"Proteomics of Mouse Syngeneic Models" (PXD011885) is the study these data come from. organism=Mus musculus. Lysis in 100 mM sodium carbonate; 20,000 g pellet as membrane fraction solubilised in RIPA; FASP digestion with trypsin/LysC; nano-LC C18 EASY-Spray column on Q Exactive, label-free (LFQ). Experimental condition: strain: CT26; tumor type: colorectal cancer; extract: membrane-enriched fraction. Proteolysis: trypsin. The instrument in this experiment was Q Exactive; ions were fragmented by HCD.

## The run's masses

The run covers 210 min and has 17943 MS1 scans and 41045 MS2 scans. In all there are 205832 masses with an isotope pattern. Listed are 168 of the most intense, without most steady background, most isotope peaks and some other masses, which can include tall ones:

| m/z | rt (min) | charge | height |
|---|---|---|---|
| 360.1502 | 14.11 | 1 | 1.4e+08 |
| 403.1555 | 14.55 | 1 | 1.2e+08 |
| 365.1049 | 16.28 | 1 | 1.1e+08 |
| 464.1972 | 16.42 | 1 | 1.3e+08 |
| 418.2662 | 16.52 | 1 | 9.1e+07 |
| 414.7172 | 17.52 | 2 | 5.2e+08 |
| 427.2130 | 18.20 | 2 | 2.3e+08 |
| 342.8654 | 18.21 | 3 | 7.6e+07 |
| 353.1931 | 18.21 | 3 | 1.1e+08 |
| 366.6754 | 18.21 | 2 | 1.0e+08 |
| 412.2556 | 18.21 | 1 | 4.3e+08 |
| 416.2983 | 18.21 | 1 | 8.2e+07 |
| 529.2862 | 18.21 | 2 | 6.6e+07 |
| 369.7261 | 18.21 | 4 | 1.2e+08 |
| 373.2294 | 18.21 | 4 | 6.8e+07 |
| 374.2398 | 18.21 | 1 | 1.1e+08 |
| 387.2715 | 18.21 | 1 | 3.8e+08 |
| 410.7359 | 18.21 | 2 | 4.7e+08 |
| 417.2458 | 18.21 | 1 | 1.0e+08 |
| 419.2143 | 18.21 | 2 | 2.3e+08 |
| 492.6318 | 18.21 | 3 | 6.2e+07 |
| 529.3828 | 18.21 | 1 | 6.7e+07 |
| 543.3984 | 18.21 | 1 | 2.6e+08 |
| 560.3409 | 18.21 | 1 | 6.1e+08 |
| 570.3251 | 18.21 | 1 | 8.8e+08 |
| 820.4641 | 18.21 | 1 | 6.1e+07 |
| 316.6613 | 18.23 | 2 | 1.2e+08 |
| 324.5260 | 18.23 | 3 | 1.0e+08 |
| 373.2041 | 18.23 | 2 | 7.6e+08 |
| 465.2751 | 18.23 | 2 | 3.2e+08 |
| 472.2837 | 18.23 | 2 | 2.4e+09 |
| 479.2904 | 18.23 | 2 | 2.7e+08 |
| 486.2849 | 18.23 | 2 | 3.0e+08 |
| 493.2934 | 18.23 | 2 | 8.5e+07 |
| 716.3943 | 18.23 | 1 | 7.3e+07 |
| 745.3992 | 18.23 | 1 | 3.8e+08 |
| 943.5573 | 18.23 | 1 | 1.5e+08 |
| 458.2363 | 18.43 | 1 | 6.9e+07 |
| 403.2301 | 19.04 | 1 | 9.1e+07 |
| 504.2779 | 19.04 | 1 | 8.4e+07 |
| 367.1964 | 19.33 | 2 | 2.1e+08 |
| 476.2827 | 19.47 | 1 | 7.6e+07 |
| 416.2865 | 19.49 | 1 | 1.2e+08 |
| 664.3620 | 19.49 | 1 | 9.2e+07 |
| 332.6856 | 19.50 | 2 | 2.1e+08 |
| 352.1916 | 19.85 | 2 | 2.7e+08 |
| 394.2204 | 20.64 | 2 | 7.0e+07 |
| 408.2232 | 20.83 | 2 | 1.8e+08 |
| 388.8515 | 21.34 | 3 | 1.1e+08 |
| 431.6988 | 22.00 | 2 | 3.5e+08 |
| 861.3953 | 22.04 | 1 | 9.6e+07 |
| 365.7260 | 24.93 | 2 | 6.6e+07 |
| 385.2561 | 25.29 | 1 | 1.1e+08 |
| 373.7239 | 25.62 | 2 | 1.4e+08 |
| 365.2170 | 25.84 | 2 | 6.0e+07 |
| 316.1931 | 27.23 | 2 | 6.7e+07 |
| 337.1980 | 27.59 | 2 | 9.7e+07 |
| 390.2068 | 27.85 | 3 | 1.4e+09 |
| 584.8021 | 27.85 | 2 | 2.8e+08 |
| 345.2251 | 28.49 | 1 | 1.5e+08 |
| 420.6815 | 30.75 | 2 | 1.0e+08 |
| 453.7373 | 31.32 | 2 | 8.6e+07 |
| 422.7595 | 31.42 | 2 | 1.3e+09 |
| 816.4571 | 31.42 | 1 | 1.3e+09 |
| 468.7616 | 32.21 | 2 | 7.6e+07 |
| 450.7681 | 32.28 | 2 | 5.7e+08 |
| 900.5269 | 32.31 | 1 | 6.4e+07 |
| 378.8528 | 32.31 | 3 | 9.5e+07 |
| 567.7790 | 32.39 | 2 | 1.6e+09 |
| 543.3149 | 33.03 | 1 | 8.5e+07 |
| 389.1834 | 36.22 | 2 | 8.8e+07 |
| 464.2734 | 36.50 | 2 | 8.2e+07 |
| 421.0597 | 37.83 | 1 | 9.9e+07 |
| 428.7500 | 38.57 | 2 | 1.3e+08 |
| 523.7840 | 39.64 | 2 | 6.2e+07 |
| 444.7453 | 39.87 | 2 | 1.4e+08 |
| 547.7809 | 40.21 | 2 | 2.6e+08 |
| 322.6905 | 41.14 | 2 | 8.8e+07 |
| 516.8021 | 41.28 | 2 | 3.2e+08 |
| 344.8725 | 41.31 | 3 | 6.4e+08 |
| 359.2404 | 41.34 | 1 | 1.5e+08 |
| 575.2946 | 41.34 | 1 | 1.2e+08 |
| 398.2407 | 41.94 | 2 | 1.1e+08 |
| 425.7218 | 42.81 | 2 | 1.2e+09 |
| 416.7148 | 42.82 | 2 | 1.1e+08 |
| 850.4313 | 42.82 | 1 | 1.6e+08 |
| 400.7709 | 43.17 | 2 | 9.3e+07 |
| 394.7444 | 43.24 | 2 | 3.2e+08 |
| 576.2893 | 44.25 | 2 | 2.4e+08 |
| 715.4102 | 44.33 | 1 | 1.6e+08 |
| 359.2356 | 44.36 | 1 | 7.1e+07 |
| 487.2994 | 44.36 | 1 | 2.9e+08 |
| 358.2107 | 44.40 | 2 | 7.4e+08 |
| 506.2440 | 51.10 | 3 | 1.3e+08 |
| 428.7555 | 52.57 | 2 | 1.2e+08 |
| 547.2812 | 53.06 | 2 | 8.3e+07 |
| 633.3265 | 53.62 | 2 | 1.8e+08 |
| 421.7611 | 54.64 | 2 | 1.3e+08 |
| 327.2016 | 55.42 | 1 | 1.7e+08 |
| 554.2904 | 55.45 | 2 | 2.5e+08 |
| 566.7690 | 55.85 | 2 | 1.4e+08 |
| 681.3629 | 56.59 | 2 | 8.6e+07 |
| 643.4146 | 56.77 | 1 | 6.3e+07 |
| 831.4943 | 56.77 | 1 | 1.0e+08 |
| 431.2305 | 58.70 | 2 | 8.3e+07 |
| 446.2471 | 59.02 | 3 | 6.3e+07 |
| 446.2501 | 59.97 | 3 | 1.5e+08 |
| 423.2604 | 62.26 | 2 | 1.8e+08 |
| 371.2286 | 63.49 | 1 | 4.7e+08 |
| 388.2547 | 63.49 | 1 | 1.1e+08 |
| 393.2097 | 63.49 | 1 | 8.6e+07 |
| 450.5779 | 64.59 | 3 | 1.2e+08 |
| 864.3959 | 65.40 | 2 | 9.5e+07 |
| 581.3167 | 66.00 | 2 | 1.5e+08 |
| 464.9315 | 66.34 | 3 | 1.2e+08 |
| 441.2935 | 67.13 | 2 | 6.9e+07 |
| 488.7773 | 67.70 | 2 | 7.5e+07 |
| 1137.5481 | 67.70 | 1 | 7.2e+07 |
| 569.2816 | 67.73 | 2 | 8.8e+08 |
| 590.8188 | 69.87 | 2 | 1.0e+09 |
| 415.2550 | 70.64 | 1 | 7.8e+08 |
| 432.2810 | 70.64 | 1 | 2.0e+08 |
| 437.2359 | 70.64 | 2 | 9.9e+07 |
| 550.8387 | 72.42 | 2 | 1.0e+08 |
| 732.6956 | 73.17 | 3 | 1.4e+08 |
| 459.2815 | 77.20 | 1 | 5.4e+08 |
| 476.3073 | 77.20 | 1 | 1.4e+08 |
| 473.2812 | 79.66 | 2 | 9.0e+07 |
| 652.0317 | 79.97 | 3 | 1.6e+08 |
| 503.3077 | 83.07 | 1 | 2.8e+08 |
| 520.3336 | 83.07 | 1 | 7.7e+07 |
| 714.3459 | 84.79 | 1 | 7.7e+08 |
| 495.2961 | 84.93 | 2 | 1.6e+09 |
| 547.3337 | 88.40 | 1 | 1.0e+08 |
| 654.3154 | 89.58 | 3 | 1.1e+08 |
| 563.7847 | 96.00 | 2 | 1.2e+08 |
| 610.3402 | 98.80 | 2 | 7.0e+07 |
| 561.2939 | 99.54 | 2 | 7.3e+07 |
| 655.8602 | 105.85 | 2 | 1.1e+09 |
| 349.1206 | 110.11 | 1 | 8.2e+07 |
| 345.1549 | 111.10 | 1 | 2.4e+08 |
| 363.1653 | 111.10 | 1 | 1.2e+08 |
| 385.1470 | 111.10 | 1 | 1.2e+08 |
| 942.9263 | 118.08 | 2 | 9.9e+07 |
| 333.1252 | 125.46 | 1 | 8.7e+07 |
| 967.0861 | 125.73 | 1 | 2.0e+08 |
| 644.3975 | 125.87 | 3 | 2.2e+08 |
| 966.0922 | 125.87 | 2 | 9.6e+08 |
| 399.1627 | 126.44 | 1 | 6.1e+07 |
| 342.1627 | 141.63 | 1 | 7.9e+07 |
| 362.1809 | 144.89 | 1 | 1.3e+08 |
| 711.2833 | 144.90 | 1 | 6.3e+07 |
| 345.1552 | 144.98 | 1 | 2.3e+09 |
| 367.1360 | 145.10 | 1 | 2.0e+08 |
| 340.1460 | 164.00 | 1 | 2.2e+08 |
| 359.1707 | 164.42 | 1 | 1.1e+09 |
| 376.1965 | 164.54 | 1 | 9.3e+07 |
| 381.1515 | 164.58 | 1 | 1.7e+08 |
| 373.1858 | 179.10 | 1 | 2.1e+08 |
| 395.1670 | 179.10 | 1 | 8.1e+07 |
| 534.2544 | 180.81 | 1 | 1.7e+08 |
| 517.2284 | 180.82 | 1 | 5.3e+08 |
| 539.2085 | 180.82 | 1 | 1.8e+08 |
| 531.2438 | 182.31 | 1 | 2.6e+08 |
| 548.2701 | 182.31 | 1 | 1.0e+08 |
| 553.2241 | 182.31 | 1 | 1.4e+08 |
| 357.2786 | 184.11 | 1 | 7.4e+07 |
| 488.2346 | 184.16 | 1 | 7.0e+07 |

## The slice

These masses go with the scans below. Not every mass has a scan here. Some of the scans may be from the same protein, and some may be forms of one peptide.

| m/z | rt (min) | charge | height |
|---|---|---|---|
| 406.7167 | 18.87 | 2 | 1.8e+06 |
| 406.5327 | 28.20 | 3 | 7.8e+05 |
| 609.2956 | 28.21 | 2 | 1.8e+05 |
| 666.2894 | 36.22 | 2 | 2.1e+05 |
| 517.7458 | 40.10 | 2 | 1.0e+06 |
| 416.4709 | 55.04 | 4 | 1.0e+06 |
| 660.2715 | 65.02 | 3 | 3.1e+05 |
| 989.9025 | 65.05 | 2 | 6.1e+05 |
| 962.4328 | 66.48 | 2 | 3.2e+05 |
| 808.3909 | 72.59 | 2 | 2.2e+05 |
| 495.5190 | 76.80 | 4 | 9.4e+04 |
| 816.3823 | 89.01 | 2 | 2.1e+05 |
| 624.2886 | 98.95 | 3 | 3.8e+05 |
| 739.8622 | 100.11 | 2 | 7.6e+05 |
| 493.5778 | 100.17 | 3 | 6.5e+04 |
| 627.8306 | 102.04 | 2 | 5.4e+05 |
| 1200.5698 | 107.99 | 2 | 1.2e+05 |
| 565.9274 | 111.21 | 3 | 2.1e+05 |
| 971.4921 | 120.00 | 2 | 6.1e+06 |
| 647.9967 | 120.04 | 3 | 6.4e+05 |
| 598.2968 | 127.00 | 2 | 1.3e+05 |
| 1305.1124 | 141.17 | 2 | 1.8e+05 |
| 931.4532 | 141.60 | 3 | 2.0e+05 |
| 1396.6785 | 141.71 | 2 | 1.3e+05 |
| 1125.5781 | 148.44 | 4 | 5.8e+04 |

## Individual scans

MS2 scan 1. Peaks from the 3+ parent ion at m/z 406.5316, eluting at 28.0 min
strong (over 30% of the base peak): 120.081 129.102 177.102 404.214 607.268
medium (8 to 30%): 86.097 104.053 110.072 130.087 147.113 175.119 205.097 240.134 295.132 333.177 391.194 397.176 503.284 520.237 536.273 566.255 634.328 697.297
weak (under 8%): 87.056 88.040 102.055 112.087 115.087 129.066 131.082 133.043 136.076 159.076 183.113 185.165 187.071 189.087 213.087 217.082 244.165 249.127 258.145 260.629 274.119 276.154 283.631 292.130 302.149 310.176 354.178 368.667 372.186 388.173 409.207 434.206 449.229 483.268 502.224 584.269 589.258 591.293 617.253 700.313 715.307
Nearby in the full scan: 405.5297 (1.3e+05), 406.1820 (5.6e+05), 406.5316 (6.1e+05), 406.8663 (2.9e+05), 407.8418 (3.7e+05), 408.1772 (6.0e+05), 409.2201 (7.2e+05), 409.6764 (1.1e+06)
Rank 1: EKNPDMVAGEK - 99%
Ions assigned:
mz,ion
147.113,y1
276.154,y2
333.177,y3
404.214,y4
503.284,y5
634.328,y6
258.145,b2
372.186,b3
584.269,b5
715.307,b6
129.102,y1-H2O
130.087,y1-NH3
240.134,b2-H2O
354.178,b3-H2O
566.255,b5-H2O
283.631,b5-H2O^2+
697.297,b6-H2O
434.206,b8-H2O^2+
102.055,a1
87.056,immonium N
88.040,immonium D
104.053,immonium M

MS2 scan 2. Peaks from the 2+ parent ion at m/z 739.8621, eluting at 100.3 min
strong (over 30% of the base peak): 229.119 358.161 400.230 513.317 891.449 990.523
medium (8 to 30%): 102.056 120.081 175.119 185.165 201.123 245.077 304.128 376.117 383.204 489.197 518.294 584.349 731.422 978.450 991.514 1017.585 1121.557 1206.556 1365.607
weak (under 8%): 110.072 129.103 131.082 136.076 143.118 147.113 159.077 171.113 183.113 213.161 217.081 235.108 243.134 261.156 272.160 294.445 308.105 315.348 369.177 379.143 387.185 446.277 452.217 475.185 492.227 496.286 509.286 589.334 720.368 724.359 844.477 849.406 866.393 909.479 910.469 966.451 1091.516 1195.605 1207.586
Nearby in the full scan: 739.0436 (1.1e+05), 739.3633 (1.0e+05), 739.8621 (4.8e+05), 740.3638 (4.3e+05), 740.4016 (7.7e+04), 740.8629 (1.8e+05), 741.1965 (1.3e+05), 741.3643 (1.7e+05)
Rank 1: IDEMVC(cam)FALPQR - 99%
Ions assigned:
mz,ion
175.119,y1
400.230,y3
513.317,y4
584.349,y5
731.422,y6
891.449,y7
990.523,y8
1121.557,y9
1365.607,y11
229.119,b2
358.161,b3
489.197,b4
383.204,y3-NH3
496.286,y4-NH3
201.123,a2
217.081,DE-CO internal
245.077,DE internal
308.105,C(cam)F internal
376.117,DEM internal
379.143,C(cam)FA internal
475.185,DEMV internal
492.227,C(cam)FAL internal
102.056,immonium E
120.081,immonium F

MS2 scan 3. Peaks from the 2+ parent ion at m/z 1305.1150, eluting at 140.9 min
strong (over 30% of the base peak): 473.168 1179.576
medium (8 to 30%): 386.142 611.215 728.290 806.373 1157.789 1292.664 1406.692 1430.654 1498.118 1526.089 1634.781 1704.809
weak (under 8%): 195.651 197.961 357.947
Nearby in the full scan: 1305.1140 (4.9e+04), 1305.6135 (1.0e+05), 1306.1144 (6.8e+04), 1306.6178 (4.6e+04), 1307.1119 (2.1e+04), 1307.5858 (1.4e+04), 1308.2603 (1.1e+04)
Rank 1: C(pyrocam)ELSSSVQTDINLPYLTMDASGPK - 40%; else anything else - 60%
Ions assigned:
mz,ion
806.373,y8
1179.576,y11
1292.664,y12
1406.692,y13
1634.781,y15
386.142,b3
473.168,b4
1430.654,b13
728.290,b7-H2O

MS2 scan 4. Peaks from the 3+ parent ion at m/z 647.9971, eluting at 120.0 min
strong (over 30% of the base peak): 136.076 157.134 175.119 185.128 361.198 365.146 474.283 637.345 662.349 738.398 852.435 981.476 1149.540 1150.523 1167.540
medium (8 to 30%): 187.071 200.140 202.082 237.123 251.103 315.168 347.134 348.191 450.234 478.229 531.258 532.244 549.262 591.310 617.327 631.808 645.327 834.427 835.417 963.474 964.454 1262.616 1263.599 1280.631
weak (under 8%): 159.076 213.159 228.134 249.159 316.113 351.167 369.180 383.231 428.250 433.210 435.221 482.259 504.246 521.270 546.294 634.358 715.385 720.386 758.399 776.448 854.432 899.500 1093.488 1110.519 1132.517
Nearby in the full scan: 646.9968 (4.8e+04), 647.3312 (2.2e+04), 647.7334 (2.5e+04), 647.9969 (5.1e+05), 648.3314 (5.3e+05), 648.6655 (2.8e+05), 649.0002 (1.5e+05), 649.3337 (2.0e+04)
Rank 1: ALYSNILGEENTYLWR - 99%
Ions assigned:
mz,ion
175.119,y1
361.198,y2
474.283,y3
637.345,y4
738.398,y5
852.435,y6
981.476,y7
1110.519,y8
1167.540,y9
1280.631,y10
185.128,b2
348.191,b3
435.221,b4
549.262,b5
662.349,b6
720.386,y5-H2O
834.427,y6-H2O
835.417,y6-NH3
963.474,y7-H2O
964.454,y7-NH3
1093.488,y8-NH3
1149.540,y9-H2O
1150.523,y9-NH3
1262.616,y10-H2O
1263.599,y10-NH3
631.808,y10-H2O^2+
531.258,b5-H2O
532.244,b5-NH3
645.327,b6-NH3
157.134,a2
521.270,a5
634.358,a6
159.076,GE-CO internal
187.071,GE internal
200.140,NI-CO internal
202.082,SN internal
228.134,NI internal
251.103,YS internal
315.168,SNI internal
316.113,GEE internal
347.134,YSN-H2O internal
365.146,YSN internal
428.250,SNIL internal
478.229,LYSN internal
136.076,immonium Y

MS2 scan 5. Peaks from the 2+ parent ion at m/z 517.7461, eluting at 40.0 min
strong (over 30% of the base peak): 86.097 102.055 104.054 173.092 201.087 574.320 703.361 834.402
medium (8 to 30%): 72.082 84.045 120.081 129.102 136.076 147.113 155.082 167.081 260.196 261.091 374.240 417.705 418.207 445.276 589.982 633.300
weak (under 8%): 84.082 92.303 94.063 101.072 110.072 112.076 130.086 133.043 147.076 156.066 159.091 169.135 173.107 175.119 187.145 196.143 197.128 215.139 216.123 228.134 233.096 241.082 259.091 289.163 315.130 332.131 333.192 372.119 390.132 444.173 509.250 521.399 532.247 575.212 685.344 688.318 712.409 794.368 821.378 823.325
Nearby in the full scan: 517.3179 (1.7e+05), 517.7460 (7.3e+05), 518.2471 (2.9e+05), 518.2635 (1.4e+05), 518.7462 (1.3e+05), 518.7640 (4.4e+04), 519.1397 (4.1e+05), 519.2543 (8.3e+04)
Rank 1: AEMEEANIK - 99%
Ions assigned:
mz,ion
147.113,y1
260.196,y2
374.240,y3
445.276,y4
574.320,y5
703.361,y6
834.402,y7
417.705,y7^2+
201.087,b2
332.131,b3
129.102,y1-H2O
130.086,y1-NH3
173.092,a2
228.134,NI internal
233.096,EM-CO internal
241.082,EE-H2O internal
259.091,EE internal
261.091,EM internal
315.130,EAN internal
390.132,EME internal
444.173,EEAN internal
84.045,immonium E-H2O
84.082,immonium K-NH3
86.097,immonium L/I
102.055,immonium E
104.054,immonium M
418.207,y7^2+ isotope

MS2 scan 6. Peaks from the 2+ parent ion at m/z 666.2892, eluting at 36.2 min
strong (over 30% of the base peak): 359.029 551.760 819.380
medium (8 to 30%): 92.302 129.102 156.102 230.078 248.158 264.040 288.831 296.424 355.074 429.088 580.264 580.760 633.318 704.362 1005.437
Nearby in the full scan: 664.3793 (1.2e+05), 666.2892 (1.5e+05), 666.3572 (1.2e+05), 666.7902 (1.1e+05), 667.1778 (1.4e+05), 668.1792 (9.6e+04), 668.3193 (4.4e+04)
Rank 1: no reliable match

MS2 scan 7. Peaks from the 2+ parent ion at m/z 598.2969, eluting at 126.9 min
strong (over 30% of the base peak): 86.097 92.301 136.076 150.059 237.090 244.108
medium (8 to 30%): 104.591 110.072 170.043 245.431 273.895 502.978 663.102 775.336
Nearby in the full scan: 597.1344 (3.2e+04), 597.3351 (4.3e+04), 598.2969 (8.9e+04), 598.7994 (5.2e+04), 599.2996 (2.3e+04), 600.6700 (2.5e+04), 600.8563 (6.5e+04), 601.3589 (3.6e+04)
Rank 1: GWAPTLIGYSM - 75%; else anything else - 25%
Ions assigned:
mz,ion
150.059,y1
237.090,y2
244.108,b2
86.097,immonium L/I
136.076,immonium Y

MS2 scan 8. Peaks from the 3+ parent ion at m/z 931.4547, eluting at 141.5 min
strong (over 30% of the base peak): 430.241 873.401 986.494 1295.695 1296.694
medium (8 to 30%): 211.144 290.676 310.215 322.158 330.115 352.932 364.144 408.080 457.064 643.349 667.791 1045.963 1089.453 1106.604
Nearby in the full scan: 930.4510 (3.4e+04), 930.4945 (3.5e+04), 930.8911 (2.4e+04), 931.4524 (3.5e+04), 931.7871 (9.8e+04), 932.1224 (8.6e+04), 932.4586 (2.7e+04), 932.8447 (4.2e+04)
Rank 1: SEASEWEPTAVYFPLVLDDVNPSAR - 60%; else anything else - 40%
Ions assigned:
mz,ion
430.241,y4
643.349,y6
873.401,y8
986.494,y9
1295.695,y12
211.144,PL internal

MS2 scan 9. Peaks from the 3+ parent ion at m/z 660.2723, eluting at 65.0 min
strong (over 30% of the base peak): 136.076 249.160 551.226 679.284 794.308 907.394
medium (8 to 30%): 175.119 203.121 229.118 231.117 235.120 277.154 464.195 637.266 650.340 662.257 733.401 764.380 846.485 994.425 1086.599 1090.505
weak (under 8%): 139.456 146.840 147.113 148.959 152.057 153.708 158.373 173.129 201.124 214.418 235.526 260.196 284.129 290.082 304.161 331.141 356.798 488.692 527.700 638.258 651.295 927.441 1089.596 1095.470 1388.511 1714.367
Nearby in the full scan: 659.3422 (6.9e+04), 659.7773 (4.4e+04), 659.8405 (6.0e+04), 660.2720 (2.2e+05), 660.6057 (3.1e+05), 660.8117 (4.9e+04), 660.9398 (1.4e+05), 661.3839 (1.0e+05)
Rank 1: YLEC(cam)ASC(cam)TSLDQSC(cam)ER - 99%
Ions assigned:
mz,ion
175.119,y1
304.161,y2
464.195,y3
551.226,y4
679.284,y5
794.308,y6
907.394,y7
994.425,y8
1095.470,y9
277.154,b2
637.266,b5
662.257,y5-NH3
331.141,y5-H2O^2+
249.160,a2
173.129,SL-CO internal
201.124,SL internal
229.118,LD internal
290.082,EC(cam) internal
136.076,immonium Y

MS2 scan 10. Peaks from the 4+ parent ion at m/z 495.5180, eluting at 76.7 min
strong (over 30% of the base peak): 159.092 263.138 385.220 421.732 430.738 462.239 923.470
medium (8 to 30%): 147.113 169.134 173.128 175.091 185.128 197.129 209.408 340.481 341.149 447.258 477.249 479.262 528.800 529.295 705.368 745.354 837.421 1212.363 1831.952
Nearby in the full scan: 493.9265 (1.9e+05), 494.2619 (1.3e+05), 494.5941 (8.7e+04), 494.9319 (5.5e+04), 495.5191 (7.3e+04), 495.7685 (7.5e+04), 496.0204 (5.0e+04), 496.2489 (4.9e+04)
Rank 1: RLDPSKYPVPENWLHK - 90%
Ions assigned:
mz,ion
147.113,y1
923.470,y7
462.239,y7^2+
385.220,b3
430.738,b7^2+
479.262,b8^2+
528.800,b9^2+
421.732,b7-H2O^2+
169.134,PV-CO internal
197.129,PV internal
159.092,immonium W

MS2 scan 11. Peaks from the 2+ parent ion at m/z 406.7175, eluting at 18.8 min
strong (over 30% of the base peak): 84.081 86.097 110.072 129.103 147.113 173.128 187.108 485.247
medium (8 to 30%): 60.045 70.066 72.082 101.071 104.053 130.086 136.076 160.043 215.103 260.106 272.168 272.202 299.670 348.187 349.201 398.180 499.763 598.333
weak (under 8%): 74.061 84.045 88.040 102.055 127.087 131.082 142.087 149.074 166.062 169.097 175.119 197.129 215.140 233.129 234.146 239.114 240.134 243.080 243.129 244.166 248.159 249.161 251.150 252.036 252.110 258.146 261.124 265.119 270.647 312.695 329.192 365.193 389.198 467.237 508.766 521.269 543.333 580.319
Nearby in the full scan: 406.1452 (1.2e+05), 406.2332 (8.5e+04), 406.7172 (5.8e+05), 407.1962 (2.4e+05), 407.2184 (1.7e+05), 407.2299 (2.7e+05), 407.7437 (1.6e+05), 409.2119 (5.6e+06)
Rank 1: DVIHNSK - 99%
Ions assigned:
mz,ion
147.113,y1
234.146,y2
348.187,y3
485.247,y4
243.129,y4^2+
598.333,y5
299.670,y5^2+
349.201,y6^2+
215.103,b2
233.129,b4^2+
129.103,y1-H2O
130.086,y1-NH3
467.237,y4-H2O
580.319,y5-H2O
88.040,a1
187.108,a2
251.150,IH internal
252.110,HN internal
365.193,IHN internal
60.045,immonium S
72.082,immonium V
84.081,immonium K-NH3
86.097,immonium L/I
110.072,immonium H

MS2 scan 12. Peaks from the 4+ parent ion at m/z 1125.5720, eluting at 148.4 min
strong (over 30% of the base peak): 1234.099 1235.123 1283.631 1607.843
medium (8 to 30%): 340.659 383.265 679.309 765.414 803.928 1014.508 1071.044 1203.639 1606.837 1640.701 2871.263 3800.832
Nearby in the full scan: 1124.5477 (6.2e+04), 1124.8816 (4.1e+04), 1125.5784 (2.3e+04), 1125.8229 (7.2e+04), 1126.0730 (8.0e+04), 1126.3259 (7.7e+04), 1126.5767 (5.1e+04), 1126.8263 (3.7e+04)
Rank 1: AKPGPQDIIERPFYDLWNPDNPLDTPLIGQDAFFLEQTK - 60%; else anything else - 40%
Ions assigned:
mz,ion
765.414,y6
1283.631,y11
1606.837,y14
803.928,y14^2+
1071.044,b18^2+
1234.099,b21^2+
1607.843,y14 isotope

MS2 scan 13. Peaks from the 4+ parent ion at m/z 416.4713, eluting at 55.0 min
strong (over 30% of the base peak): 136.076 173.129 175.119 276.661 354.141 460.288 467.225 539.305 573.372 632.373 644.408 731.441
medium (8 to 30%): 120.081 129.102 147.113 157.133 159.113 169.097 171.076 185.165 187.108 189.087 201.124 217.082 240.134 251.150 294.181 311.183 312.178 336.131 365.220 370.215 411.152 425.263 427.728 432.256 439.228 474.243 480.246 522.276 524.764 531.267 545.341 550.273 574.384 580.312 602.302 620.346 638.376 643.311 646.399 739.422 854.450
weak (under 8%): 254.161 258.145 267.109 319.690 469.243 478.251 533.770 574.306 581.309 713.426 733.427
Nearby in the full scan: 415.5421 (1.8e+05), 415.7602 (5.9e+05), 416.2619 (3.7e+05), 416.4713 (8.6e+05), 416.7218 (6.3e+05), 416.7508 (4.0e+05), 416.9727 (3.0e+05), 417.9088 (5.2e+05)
Rank 1: SEHLIQTDTVNLHR - 99%
Ions assigned:
mz,ion
175.119,y1
312.178,y2
425.263,y3
539.305,y4
638.376,y5
319.690,y5^2+
739.422,y6
370.215,y6^2+
854.450,y7
427.728,y7^2+
478.251,y8^2+
217.082,b2
354.141,b3
467.225,b4
580.312,b5
522.276,y4-NH3
469.243,y8-H2O^2+
533.770,y9-NH3^2+
336.131,b3-H2O
189.087,a2
439.228,a4
Probable second peptide in the scan: VSALSVVR [z=2] - b2 187.108, b3 258.145, y4 460.288, y5 573.372, y6 644.408, y7 731.441

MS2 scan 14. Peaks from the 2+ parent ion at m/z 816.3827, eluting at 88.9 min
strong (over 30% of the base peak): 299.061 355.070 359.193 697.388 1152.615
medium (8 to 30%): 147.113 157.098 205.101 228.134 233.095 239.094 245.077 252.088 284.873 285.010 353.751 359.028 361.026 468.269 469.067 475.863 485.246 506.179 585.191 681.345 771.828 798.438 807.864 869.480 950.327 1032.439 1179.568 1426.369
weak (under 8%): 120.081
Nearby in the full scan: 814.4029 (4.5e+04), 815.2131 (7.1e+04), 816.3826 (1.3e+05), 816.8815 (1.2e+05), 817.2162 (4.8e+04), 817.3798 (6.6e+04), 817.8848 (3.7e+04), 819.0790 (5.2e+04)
Rank 1: TMSC(cam)PWATPQLPDK - 99%
Ions assigned:
mz,ion
147.113,y1
359.193,y3
697.388,y6
798.438,y7
869.480,y8
1152.615,y10
233.095,b2
1032.439,b9
205.101,a2
807.864,prec-NH3^2+

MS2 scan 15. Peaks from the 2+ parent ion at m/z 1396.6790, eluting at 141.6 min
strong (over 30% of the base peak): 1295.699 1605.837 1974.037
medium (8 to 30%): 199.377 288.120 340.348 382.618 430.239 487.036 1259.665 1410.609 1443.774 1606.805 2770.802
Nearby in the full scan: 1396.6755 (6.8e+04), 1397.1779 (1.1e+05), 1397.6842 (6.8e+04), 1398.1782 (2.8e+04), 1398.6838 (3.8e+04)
Rank 1: SEASEWEPTAVYFPLVLDDVNPSAR - 60%; else anything else - 40%
Ions assigned:
mz,ion
430.239,y4
1295.699,y12
1605.837,y14
1974.037,y18
288.120,b3

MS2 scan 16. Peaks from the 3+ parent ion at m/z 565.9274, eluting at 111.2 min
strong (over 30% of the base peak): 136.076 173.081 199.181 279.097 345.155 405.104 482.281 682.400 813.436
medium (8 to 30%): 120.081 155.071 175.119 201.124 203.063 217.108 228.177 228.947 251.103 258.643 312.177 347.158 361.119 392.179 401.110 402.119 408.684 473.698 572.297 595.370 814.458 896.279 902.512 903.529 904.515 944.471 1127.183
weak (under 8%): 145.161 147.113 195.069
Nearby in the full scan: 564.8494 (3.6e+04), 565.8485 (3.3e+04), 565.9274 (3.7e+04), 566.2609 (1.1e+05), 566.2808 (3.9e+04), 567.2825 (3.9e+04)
Rank 1: YDLMNDMMSLGIHR - 99%
Ions assigned:
mz,ion
175.119,y1
312.177,y2
482.281,y4
595.370,y5
682.400,y6
813.436,y7
944.471,y8
279.097,b2
392.179,b3
251.103,a2
201.124,SL internal
361.119,MND internal
136.076,immonium Y

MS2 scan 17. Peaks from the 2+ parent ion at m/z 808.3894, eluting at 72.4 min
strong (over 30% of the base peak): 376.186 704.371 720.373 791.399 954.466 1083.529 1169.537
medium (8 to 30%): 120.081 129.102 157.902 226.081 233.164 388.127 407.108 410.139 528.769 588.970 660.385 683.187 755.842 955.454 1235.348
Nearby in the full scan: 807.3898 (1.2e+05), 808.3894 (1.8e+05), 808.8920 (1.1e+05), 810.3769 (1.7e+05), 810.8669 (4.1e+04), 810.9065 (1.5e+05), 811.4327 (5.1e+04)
Rank 1: FLDASQYSAAGGSSVR - 90%
Ions assigned:
mz,ion
704.371,y8
791.399,y9
954.466,y10
1169.537,y12
376.186,b3
233.164,a2
120.081,immonium F

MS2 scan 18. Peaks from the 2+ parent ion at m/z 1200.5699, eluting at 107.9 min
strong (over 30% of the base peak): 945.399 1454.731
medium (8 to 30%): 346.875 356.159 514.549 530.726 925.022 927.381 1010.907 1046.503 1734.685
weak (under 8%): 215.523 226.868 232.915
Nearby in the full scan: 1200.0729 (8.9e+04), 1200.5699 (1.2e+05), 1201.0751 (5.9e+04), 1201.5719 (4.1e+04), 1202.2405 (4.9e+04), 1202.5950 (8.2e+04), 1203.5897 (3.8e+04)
Rank 1: RSRHLAAAAVEEYSC(cam)EFGSMK as its M+1 isotope - 25%; else anything else - 75%
Ions assigned:
mz,ion
945.399,y8
1454.731,b13
927.381,y8-H2O

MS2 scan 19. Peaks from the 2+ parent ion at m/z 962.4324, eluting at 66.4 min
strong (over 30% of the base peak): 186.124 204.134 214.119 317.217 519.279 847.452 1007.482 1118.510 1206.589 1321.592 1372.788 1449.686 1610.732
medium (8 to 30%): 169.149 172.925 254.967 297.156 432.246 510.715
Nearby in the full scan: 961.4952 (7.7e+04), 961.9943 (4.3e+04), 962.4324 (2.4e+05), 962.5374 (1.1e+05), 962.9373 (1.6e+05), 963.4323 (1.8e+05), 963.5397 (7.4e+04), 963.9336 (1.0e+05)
Rank 1: NVTC(cam)QDAQC(cam)GGTLSDLGK - 99%
Ions assigned:
mz,ion
204.134,y2
317.217,y3
432.246,y4
519.279,y5
847.452,y9
1007.482,y10
1206.589,y12
1321.592,y13
214.119,b2
1118.510,y11-NH3
297.156,b3-H2O
186.124,a2

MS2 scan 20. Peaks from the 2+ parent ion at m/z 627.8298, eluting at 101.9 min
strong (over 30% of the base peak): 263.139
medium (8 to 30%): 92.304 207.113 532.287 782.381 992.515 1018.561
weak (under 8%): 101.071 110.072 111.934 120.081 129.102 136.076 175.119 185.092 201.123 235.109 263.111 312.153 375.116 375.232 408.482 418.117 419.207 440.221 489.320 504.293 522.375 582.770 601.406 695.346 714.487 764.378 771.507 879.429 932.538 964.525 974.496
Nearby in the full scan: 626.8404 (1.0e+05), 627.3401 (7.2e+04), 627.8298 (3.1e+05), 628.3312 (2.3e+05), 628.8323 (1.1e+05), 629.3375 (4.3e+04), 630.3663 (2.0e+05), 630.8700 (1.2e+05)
Rank 1: SPPHIYSPIPF - 99%
Ions assigned:
mz,ion
263.139,y2
185.092,b2
419.207,b4
532.287,b5
695.346,b6
782.381,b7
879.429,b8
440.221,b8^2+
992.515,b9
764.378,b7-H2O
974.496,b9-H2O
504.293,a5
964.525,a9
110.072,immonium H
120.081,immonium F
136.076,immonium Y

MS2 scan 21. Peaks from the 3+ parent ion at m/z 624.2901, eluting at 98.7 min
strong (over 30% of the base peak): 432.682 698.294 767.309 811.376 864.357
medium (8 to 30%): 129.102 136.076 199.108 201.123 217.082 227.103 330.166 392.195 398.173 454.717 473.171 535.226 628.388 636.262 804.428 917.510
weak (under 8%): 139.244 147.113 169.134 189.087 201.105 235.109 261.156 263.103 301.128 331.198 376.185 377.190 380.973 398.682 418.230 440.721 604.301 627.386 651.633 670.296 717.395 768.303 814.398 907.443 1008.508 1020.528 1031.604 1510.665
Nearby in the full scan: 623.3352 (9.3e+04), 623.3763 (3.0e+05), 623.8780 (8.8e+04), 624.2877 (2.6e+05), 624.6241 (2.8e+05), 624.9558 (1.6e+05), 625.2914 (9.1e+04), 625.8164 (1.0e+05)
Rank 1: SFYHYLPVPMDEMGGK - 99%
Ions assigned:
mz,ion
147.113,y1
261.156,y3
392.195,y4
636.262,y6
767.309,y7
864.357,y8
432.682,y8^2+
235.109,b2
398.173,b3
535.226,b4
698.294,b5
811.376,b6
454.717,b7^2+
129.102,y1-H2O
670.296,a5
301.128,YH internal
473.171,PMDE internal
136.076,immonium Y

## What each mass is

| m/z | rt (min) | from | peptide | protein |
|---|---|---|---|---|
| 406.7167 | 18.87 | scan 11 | DVIHNSK | Mthfd1l |
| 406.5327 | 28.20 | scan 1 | EKNPDMVAGEK | Eif2s2 |
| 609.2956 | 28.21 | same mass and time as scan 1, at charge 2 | EKNPDMVAGEK | Eif2s2 |
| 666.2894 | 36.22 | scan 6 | unknown | - |
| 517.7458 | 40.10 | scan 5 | AEMEEANIK | Dhrs7b |
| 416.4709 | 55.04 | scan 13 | SEHLIQTDTVNLHR | Rab9a |
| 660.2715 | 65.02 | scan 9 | YLEC(cam)ASC(cam)TSLDQSC(cam)ER | Plaur |
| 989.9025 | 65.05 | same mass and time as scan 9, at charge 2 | YLEC(cam)ASC(cam)TSLDQSC(cam)ER | Plaur |
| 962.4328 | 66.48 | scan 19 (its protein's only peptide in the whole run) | NVTC(cam)QDAQC(cam)GGTLSDLGK | Vma12 (rests on one peptide) |
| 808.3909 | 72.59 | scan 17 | FLDASQYSAAGGSSVR | Exoc4 |
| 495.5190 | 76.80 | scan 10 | RLDPSKYPVPENWLHK | Fen1 |
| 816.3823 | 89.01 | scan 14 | TMSC(cam)PWATPQLPDK | Mthfd1l |
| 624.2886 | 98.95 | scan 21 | SFYHYLPVPMDEMGGK | Bst2 |
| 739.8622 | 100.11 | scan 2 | IDEMVC(cam)FALPQR | Atad3a |
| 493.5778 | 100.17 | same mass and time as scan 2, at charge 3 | IDEMVC(cam)FALPQR | Atad3a |
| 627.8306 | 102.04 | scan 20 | SPPHIYSPIPF | Cyp51a1 |
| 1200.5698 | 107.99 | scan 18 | RSRHLAAAAVEEYSC(cam)EFGSMK as its M+1 isotope (only a guess) | Slc25a3, if the peptide is right |
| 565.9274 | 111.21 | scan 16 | YDLMNDMMSLGIHR | Coq5 |
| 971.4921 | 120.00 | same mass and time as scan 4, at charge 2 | ALYSNILGEENTYLWR | Slc25a3 |
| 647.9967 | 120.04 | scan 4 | ALYSNILGEENTYLWR | Slc25a3 |
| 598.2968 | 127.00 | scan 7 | GWAPTLIGYSM (uncertain) | Slc25a3, if the peptide is right |
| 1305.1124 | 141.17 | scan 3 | C(pyrocam)ELSSSVQTDINLPYLTMDASGPK (only a guess) | Hspa9, if the peptide is right |
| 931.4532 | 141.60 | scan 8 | SEASEWEPTAVYFPLVLDDVNPSAR (uncertain) | Ddr2, if the peptide is right |
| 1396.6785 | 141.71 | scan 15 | SEASEWEPTAVYFPLVLDDVNPSAR (uncertain) | Ddr2, if the peptide is right |
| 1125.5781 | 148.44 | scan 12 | AKPGPQDIIERPFYDLWNPDNPLDTPLIGQDAFFLEQTK (uncertain) | Nop53, if the peptide is right |

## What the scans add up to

- Scans 11 and 14: 2 peptides of Monofunctional C1-tetrahydrofolate synthase, mitochondrial (Mthfd1l, Q3V3R1). These scans cover residues 76-82 and 246-259 of its 977 residues.